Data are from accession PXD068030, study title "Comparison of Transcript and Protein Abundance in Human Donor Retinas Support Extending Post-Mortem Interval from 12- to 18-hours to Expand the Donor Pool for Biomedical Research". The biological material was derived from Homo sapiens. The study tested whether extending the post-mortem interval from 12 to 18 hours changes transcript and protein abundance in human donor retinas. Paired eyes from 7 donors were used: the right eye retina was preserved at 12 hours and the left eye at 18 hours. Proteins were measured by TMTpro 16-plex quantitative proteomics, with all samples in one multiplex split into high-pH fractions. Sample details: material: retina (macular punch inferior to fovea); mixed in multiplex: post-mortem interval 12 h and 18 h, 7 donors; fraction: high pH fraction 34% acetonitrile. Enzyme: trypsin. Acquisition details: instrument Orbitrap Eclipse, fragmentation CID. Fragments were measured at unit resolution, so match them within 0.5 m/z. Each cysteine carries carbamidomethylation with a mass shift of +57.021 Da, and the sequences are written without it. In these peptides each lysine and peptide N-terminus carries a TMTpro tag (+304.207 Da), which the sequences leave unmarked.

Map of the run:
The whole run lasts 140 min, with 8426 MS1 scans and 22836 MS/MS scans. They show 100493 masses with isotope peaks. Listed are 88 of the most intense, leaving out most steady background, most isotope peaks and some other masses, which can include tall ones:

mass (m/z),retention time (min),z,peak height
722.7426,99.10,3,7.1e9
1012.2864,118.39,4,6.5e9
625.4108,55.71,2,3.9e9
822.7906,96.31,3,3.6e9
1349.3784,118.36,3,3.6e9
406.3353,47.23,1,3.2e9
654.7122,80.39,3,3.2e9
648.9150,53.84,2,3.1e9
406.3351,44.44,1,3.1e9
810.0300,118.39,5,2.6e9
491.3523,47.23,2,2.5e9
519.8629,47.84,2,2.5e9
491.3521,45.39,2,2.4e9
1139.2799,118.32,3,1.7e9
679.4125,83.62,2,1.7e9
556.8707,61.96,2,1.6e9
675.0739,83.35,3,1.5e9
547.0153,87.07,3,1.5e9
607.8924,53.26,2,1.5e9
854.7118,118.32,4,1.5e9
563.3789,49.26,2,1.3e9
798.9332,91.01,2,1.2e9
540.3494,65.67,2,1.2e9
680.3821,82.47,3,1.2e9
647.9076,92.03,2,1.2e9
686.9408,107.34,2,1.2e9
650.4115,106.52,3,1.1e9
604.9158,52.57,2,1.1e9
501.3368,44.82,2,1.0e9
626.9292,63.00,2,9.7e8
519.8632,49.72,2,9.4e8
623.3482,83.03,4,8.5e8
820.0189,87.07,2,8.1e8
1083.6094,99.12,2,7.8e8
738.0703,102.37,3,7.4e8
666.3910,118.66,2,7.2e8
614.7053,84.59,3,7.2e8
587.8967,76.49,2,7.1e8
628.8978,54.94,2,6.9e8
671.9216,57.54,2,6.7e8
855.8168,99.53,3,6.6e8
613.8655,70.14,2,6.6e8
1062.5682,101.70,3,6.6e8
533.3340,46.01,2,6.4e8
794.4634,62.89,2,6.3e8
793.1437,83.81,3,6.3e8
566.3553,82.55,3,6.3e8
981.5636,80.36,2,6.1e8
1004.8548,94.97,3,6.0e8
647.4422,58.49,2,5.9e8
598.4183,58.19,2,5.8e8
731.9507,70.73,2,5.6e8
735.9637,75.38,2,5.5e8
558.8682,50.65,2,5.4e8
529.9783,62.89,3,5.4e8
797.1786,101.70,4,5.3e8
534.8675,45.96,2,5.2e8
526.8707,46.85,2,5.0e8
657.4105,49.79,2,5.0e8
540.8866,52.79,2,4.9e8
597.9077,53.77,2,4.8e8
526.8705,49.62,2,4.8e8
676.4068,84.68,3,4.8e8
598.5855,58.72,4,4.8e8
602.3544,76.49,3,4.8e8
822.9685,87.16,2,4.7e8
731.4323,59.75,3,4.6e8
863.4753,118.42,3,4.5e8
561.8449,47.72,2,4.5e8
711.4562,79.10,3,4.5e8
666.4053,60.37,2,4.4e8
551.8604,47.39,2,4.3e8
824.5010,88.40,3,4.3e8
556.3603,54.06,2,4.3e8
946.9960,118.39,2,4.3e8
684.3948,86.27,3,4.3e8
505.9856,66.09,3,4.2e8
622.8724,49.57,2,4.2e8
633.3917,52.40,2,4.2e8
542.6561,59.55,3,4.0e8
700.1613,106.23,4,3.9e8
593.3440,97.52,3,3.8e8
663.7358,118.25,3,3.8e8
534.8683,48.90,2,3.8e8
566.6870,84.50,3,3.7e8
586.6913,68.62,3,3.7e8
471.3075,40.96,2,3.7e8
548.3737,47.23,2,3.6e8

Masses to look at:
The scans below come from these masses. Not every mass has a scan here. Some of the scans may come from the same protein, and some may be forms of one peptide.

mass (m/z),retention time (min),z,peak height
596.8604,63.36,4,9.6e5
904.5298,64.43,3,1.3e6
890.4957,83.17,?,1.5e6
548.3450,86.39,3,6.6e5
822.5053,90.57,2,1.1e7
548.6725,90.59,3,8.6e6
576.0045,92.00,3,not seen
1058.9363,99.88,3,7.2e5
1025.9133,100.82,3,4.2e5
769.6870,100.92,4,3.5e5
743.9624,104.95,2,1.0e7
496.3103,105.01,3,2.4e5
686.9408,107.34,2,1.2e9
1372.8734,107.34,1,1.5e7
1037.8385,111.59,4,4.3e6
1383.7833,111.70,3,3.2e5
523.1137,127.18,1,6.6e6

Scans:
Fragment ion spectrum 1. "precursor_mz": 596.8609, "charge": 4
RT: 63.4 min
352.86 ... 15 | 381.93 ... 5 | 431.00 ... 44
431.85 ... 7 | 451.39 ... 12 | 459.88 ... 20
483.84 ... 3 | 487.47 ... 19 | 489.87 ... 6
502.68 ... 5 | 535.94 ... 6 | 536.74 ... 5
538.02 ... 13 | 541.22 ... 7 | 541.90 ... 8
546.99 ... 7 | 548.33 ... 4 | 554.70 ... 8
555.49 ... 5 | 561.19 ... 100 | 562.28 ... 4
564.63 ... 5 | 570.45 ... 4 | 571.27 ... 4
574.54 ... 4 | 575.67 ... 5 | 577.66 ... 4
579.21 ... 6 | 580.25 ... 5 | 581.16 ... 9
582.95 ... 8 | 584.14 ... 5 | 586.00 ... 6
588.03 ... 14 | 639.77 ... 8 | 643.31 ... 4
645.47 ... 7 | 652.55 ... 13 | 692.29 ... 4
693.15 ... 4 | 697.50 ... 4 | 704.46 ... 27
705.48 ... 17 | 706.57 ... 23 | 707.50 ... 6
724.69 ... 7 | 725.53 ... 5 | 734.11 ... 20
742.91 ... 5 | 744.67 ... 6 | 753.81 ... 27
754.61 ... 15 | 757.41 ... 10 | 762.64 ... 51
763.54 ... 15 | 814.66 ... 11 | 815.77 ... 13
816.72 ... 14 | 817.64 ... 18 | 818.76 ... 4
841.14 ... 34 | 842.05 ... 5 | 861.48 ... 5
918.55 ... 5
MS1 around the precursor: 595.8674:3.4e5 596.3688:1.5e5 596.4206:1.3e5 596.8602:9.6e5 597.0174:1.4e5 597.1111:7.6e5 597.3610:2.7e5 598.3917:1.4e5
Top hit: SSLIGVGYTQTLRPGVK
Match confidence: high
Matched peaks: y1 (451.39); y4 (704.46); y4++ (352.86); y5++ (431.00); y6++ (487.47); y7++ (538.02); y9++ (652.55); y10++ (734.11); b6 (861.48); b7 (918.55); b11++ (706.57); y11++ or b5 (762.64)

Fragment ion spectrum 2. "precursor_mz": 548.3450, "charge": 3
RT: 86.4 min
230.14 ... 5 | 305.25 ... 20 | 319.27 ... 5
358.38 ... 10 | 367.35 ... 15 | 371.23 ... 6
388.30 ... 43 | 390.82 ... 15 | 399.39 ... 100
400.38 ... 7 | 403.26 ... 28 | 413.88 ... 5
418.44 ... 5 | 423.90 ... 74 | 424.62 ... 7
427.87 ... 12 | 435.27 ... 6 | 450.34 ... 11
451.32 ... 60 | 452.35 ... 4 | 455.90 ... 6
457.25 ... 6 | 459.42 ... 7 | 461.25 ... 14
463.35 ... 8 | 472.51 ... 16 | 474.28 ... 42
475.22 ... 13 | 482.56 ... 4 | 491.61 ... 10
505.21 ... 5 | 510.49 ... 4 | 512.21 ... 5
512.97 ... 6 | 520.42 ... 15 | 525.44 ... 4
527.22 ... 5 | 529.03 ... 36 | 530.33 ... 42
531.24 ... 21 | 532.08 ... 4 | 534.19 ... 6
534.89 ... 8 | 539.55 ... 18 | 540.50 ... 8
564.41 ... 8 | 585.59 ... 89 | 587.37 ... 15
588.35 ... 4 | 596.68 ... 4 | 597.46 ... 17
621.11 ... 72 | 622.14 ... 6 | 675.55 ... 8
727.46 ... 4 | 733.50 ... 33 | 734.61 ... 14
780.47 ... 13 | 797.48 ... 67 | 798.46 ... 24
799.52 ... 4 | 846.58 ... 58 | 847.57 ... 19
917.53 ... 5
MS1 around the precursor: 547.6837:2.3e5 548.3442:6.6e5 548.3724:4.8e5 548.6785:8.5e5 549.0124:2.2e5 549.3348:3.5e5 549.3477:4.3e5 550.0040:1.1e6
Top hit: TLTLLPLLANNR
Match confidence: high
Matched peaks: y3 (403.26); y4 (474.28); y5 (587.37); y7 (797.48); y7++ (399.39); y8++ (455.90); b4 (733.50); b4++ (367.35); b5 (846.58); b6++ (472.51); b7++ (529.03); b8++ (585.59); b9++ (621.11); y4-NH3 (457.25); y7-NH3 (780.47); b6-H2O++ (463.35); y4 isotope (475.22); y5 isotope (588.35); b4 isotope (734.61); y7 isotope (798.46); b5 isotope (847.57)

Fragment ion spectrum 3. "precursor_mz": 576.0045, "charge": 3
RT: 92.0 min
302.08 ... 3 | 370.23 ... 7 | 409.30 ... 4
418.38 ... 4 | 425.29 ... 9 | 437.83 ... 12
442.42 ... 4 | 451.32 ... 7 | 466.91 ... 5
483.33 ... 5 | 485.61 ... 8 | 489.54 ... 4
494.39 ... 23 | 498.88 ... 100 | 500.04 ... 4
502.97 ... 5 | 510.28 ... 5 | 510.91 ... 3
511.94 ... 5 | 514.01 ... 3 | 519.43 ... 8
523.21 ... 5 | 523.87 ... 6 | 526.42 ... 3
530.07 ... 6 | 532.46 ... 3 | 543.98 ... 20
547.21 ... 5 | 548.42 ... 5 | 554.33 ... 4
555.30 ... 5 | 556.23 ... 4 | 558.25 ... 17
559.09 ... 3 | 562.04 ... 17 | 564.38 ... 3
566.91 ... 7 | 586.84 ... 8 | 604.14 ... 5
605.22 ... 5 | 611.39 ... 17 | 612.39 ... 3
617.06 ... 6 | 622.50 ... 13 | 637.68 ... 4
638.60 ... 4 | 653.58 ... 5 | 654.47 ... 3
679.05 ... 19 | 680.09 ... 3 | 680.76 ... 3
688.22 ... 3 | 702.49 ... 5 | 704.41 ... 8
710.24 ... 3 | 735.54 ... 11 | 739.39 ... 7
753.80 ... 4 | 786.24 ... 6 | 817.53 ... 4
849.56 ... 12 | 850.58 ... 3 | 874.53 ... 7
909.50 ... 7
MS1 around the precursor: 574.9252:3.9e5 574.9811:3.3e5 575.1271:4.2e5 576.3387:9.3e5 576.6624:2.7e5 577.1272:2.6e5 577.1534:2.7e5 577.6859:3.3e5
Top hit: WNVLGLQGALLTH
Match confidence: fairly high
Matched peaks: y4 (483.33); y5 (554.33); y6 (611.39); y7 (739.39); y9 (909.50); b3 (704.41); b4 (817.53); b5 (874.53); b5++ (437.83); b6++ (494.39); b7++ (558.25); b9++ (622.50); b10++ (679.05); b11++ (735.54); y6 isotope (612.39)

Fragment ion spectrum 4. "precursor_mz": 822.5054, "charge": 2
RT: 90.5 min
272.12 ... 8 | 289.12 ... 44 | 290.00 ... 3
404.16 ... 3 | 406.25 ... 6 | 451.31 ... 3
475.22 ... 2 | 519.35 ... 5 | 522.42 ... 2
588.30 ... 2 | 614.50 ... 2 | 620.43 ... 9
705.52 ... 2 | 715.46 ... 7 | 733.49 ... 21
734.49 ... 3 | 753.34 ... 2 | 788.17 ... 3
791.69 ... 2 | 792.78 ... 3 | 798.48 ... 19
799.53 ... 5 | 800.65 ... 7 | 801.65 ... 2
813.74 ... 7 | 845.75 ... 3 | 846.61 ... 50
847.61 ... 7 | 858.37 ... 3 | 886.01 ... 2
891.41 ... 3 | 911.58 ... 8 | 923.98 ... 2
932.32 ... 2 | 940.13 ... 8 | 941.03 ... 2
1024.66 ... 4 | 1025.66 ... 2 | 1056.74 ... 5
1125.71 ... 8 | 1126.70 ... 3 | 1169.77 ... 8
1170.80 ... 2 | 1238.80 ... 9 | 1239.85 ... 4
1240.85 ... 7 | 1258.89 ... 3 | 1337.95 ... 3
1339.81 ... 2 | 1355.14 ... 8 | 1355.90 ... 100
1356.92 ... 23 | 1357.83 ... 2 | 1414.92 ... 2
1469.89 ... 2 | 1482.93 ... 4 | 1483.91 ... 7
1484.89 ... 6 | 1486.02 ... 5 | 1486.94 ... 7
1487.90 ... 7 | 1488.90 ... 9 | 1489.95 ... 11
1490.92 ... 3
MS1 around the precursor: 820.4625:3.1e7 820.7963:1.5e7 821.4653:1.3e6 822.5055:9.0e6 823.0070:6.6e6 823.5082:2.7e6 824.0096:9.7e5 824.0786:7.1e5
Top hit: TLTLLPLLAN(+0.98)NR
Match confidence: high
Matched peaks: y2 (289.12); y3 (404.16); y4 (475.22); y5 (588.30); y7 (798.48); y8 (911.58); y9 (1024.66); y10 (1125.71); y11 (1238.80); b1 (406.25); b2 (519.35); b3 (620.43); b4 (733.49); b5 (846.61); b7 (1056.74); b8 (1169.77); b9 (1240.85); b10 (1355.90); b11 (1469.89); y2-NH3 (272.12); b4-H2O (715.46); b10-H2O (1337.95); a4 (705.52); b4 isotope (734.49); y7 isotope (799.53); b5 isotope (847.61); y9 isotope (1025.66); y10 isotope (1126.70); b8 isotope (1170.80); y11 isotope (1239.85); b10 isotope (1356.92)

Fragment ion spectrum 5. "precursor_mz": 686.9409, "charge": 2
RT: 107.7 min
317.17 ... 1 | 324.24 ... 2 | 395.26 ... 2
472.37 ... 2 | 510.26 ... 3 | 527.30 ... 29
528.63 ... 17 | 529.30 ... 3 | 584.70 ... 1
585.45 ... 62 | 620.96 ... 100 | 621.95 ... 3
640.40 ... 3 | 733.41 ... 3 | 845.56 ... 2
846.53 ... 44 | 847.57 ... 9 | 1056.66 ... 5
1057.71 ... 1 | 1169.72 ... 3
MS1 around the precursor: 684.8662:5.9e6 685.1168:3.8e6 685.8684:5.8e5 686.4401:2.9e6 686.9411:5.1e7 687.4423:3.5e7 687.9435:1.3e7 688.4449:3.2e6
Relative to scan 2, the neutral mass is about 270.15 Da lighter. Recurring here: scan 2's b4 and b5. Moved by the same mass: scan 2's y5 to 317.17 (y3 here), y7 to 527.30 (y5 here).
Top hit: TLTLLPLLAN
Match confidence: fairly high
Matched peaks: y3 (317.17); y5 (527.30); y6 (640.40); b4 (733.41); b5 (846.53); b7 (1056.66); b8 (1169.72); y5-NH3 (510.26); b5 isotope (847.57); b7 isotope (1057.71)

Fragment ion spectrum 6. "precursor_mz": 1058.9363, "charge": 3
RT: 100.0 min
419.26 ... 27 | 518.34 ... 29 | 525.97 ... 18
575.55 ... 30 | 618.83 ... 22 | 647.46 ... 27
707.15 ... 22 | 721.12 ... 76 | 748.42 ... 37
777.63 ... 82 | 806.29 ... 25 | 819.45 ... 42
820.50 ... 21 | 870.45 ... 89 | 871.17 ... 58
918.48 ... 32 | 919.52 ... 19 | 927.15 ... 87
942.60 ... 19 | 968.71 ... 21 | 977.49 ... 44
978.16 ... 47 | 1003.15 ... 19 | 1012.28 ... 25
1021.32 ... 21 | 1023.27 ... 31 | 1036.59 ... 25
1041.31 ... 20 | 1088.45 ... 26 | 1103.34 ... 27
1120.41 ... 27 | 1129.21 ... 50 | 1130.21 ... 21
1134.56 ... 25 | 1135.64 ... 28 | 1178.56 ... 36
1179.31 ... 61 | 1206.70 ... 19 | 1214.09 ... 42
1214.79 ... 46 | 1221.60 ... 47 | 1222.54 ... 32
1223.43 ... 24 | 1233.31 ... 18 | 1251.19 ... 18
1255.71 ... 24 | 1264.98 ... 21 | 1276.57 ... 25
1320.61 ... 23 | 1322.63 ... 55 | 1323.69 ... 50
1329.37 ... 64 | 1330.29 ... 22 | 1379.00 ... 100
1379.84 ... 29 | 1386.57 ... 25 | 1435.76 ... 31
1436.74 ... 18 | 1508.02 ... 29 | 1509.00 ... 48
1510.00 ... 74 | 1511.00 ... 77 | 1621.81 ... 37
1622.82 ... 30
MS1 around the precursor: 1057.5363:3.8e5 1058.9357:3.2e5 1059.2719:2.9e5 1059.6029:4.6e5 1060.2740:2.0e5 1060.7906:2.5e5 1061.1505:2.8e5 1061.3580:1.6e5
Top hit: VKLTVSGFLGELTSSEVATEVPFR
Match confidence: high
Matched peaks: y3 (419.26); y4 (518.34); y6 (748.42); y7 (819.45); y8 (918.48); y10 (1134.56); y11 (1221.60); y12 (1322.63); y13 (1435.76); y15 (1621.81); y23++ (1386.57); b4++ (525.97); b5++ (575.55); b6++ (618.83); b8++ (721.12); b9++ (777.63); b10++ (806.29); b11++ (870.45); b12++ (927.15); b13++ (977.49); b14++ (1021.32); b16++ (1129.21); b17++ (1178.56); b18++ (1214.09); b19++ (1264.98); b20++ (1329.37); b21++ (1379.00); b13-H2O++ (968.71); b14-H2O++ (1012.28); b19-H2O++ (1255.71); b7++ or y5 (647.46); y7 isotope (820.50); y8 isotope (919.52); y11 isotope (1222.54); y12 isotope (1323.69); y13 isotope (1436.74); y15 isotope (1622.82)

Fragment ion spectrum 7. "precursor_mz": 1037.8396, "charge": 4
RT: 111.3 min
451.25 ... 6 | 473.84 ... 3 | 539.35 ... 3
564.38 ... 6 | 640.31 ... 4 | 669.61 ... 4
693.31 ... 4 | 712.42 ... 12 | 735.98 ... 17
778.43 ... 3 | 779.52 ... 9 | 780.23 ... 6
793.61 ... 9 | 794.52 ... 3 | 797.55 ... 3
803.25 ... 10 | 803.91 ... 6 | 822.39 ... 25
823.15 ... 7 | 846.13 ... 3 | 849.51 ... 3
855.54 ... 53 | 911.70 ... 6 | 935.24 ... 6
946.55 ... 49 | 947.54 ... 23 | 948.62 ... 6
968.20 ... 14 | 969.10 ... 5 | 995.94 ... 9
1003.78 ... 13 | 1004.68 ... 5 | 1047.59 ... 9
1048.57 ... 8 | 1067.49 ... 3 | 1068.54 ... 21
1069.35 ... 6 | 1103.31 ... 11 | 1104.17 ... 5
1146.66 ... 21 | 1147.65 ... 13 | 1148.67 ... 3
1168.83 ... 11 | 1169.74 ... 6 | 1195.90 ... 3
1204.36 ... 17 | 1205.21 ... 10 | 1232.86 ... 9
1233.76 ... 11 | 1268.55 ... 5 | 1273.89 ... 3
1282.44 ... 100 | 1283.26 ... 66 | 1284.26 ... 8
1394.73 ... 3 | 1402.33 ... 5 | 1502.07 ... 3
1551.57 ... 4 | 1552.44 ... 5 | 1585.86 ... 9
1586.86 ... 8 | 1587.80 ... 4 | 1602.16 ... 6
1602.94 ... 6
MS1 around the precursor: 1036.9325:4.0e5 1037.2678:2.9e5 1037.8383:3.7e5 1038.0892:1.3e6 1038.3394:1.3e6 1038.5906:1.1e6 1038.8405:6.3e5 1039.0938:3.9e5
Top hit: LLLADEN(+0.98)GHVGGLNLLAAGAMAGVPAASLVTPADVIK
Match confidence: low
Also possible: LLLADENGHVGGLN(+0.98)LLAAGAMAGVPAASLVTPADVIK [very low]
Matched peaks for the leading candidate: y1 (451.25); y2 (564.38); y4 (778.43); y5 (849.51); y6 (946.55); y6++ (473.84); y7 (1047.59); y8 (1146.66); y13 (1585.86); y13++ (793.61); b9 (1268.55); b15++ (911.70); b16++ (968.20); b17++ (1003.78); b19++ (1067.49); b20++ (1103.31); b21++ (1168.83); b22++ (1204.36); b23++ (1232.86); b24++ (1282.44); b29++ (1502.07); b30++ (1551.57); b31++ (1602.16); y6 isotope (947.54); y8 isotope (1147.65); y13 isotope (1586.86)

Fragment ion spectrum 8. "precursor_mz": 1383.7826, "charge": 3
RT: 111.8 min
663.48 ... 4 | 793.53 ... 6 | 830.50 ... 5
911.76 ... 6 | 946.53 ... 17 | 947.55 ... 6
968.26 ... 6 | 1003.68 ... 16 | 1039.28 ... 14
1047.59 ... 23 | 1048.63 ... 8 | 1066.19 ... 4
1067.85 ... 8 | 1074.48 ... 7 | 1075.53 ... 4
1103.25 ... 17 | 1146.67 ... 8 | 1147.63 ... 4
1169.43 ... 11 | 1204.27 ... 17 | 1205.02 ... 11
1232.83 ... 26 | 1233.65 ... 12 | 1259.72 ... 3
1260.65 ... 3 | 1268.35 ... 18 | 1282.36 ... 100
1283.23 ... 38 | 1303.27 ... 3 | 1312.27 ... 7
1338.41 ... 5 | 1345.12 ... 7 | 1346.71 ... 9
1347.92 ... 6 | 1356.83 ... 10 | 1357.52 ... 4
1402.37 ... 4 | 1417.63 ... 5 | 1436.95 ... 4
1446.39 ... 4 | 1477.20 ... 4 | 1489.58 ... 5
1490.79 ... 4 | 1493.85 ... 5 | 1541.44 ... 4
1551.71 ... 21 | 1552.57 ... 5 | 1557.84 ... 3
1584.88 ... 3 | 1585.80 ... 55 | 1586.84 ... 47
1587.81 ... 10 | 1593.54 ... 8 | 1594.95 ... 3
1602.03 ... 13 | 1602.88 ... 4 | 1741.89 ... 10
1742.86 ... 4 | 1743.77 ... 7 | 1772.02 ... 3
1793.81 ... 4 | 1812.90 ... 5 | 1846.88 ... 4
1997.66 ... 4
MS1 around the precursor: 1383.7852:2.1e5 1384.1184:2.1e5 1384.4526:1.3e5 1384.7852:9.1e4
Top hit: LLLADEN(+0.98)GHVGGLNLLAAGAMAGVPAASLVTPADVIK selected as M+1
Match confidence: fairly high
Matched peaks: y3 (663.48); y6 (946.53); y7 (1047.59); y8 (1146.67); y9 (1259.72); y10 (1346.71); y11 (1417.63); y13 (1585.80); y13++ (793.53); y15 (1741.89); y16 (1812.90); b5 (830.50); b7 (1074.48); b17++ (1003.68); b18++ (1039.28); b19++ (1067.85); b20++ (1103.25); b22++ (1204.27); b23++ (1232.83); b24++ (1282.36); b30++ (1551.71); b31++ (1602.03); y6 isotope (947.55); y7 isotope (1048.63); b7 isotope (1075.53); y8 isotope (1147.63); y9 isotope (1260.65); y13 isotope (1586.84); y15 isotope (1742.86)

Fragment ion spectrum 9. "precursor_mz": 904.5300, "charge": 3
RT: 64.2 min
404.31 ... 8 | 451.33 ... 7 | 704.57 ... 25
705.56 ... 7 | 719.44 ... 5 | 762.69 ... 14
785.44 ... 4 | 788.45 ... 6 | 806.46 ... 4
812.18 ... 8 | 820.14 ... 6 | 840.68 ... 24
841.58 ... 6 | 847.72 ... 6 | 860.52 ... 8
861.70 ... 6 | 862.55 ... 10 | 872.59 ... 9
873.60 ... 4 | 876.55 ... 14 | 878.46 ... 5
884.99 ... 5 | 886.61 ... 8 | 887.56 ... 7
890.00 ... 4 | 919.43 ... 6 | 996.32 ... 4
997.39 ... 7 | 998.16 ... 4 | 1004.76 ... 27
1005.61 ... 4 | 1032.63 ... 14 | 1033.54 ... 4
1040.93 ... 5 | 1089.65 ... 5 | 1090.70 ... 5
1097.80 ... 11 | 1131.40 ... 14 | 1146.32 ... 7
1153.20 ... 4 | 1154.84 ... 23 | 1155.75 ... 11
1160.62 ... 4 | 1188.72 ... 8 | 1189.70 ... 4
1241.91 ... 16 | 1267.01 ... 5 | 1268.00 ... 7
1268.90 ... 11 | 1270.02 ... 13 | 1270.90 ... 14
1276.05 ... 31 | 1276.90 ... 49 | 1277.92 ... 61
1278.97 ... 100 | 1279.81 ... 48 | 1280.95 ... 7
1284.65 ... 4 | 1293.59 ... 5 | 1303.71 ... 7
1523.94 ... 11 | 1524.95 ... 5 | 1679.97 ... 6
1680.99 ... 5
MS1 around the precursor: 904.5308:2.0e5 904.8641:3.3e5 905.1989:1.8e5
Against scan 1, this peptide measures about 327.15 Da heavier. The peaks in common include scan 1's y1 and y4. Moved by the same mass: that scan's b6 to 1188.72 (b9 here).
Top hit: VNNSSLIGVGYTQTLRPGVK
Match confidence: high
Matched peaks: y1 (451.33); y4 (704.57); y5 (860.52); y9 (1303.71); y11 (1523.94); y11++ (762.69); y12++ (812.18); y13 (1679.97); y13++ (840.68); y16++ (997.39); y17++ (1040.93); y18++ (1097.80); y19++ (1154.84); b1 (404.31); b4 (719.44); b5 (806.46); b6 (919.43); b7 (1032.63); b8 (1089.65); b9 (1188.72); b16++ (1004.76); b19++ (1131.40); b5-H2O (788.45); y4 isotope (705.56); b7 isotope (1033.54); b8 isotope (1090.70); b9 isotope (1189.70); y11 isotope (1524.95); y13 isotope (1680.99)

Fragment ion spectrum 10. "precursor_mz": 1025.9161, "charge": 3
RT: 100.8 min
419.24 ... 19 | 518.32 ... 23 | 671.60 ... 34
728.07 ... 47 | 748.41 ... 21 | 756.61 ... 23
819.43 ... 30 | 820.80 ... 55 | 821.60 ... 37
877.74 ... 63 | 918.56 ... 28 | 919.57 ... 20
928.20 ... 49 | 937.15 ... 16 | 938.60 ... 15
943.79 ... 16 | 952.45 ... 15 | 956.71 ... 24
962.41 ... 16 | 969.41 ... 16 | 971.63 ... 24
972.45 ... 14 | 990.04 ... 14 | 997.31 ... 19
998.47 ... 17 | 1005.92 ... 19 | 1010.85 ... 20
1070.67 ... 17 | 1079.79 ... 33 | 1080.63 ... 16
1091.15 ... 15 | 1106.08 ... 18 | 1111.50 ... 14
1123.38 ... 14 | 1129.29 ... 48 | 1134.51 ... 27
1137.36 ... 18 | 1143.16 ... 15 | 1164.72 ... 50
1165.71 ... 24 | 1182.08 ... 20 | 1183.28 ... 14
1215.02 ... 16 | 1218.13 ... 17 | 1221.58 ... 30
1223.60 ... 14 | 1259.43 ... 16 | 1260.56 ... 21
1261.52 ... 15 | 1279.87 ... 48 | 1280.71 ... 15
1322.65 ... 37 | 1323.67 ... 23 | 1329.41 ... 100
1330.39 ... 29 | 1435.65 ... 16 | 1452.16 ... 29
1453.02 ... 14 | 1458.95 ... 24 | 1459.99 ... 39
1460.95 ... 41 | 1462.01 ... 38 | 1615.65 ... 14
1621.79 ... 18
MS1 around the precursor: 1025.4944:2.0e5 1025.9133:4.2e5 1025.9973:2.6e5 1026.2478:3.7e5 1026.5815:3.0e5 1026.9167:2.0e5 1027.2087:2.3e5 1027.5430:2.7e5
Against scan 6, this peptide measures about 99.06 Da lighter. Recurring here: that scan's y6, y7, y8, y10, y11, y12, y13 and y15. Moved by the same mass, divided by the ion's charge: that scan's b8++ to 671.60 (b7++ here), b9++ to 728.07 (b8++ here), b10++ to 756.61 (b9++ here), b11++ to 820.80 (b10++ here), b12++ to 877.74 (b11++ here).
Top hit: KLTVSGFLGELTSSEVATEVPFR
Match confidence: high
Matched peaks: y3 (419.24); y4 (518.32); y6 (748.41); y7 (819.43); y8 (918.56); y10 (1134.51); y11 (1221.58); y12 (1322.65); y13 (1435.65); y15 (1621.79); b7++ (671.60); b8++ (728.07); b9++ (756.61); b10++ (820.80); b11++ (877.74); b12++ (928.20); b13++ (971.63); b15++ (1079.79); b16++ (1129.29); b17++ (1164.72); b19++ (1279.87); b20++ (1329.41); b15-H2O++ (1070.67); y8 isotope (919.57); y12 isotope (1323.67)

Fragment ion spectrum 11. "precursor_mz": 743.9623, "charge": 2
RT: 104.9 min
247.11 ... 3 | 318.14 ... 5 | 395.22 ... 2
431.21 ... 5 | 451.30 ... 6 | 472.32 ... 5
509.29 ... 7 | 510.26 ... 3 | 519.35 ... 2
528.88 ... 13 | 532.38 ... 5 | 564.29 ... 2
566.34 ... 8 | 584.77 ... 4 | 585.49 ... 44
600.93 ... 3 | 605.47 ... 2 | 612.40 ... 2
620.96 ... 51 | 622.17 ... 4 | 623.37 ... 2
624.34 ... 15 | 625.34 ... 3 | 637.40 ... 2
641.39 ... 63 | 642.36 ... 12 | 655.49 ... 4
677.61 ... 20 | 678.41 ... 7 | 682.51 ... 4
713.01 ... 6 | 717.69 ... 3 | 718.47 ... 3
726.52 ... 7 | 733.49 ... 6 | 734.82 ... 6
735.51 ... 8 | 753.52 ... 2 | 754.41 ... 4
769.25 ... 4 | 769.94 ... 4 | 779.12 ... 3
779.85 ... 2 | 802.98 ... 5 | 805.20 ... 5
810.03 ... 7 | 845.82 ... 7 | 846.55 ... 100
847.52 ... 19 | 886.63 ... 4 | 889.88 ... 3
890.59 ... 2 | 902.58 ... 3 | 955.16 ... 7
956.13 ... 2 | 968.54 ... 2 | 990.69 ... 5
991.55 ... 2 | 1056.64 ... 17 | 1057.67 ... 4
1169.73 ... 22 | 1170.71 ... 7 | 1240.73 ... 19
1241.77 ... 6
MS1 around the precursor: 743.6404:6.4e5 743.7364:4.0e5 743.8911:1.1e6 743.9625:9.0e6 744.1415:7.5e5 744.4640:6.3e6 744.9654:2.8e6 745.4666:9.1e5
Against scan 5, the neutral mass is about 114.04 Da heavier. Shared peaks include scan 5's b4, b5, b7 and b8. Moved by the same mass: scan 5's y3 to 431.21 (y4 here), y5 to 641.39 (y6 here), y6 to 754.41 (y7 here).
Top hit: TLTLLPLLANN
Match confidence: high
Matched peaks: y2 (247.11); y3 (318.14); y4 (431.21); y6 (641.39); y7 (754.41); y9 (968.54); b2 (519.35); b4 (733.49); b5 (846.55); b7 (1056.64); b8 (1169.73); b9 (1240.73); y6-NH3 (624.34); y6-NH3 isotope (625.34); y6 isotope (642.36); b5 isotope (847.52); b7 isotope (1057.67); b8 isotope (1170.71); b9 isotope (1241.77)

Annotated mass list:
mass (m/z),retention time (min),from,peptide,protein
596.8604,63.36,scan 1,SSLIGVGYTQTLRPGVK,VDAC2
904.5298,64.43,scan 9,VNNSSLIGVGYTQTLRPGVK,VDAC2
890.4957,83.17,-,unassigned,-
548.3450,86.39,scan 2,TLTLLPLLANNR,SAG
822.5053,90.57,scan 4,TLTLLPLLAN(+0.98)NR,SAG
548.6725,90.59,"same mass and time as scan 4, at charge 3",TLTLLPLLAN(+0.98)NR,SAG
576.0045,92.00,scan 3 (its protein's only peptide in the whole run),WNVLGLQGALLTH,ADAR (rests on one peptide)
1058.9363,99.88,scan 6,VKLTVSGFLGELTSSEVATEVPFR,SAG
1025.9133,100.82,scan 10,KLTVSGFLGELTSSEVATEVPFR,SAG
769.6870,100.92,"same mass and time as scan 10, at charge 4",KLTVSGFLGELTSSEVATEVPFR,SAG
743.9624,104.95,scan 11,TLTLLPLLANN,SAG
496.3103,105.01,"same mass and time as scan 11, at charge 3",TLTLLPLLANN,SAG
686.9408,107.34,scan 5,TLTLLPLLAN,SAG
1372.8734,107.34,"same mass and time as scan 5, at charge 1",TLTLLPLLAN,SAG
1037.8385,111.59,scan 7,LLLADEN(+0.98)GHVGGLNLLAAGAMAGVPAASLVTPADVIK (uncertain),"SLC25A12, if the peptide is right"
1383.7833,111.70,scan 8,LLLADEN(+0.98)GHVGGLNLLAAGAMAGVPAASLVTPADVIK selected as M+1,SLC25A12
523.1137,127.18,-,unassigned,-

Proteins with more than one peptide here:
- Scans 1 and 9: 2 peptides of Non-selective voltage-gated ion channel VDAC2 (VDAC2, P45880). These scans cover residues 248-267 of its 294 residues.
- Scans 2, 4, 5, 6, 10 and 11: 5 peptides of S-arrestin (SAG, P10523). These scans cover residues 281-292 and 335-358 of its 405 residues.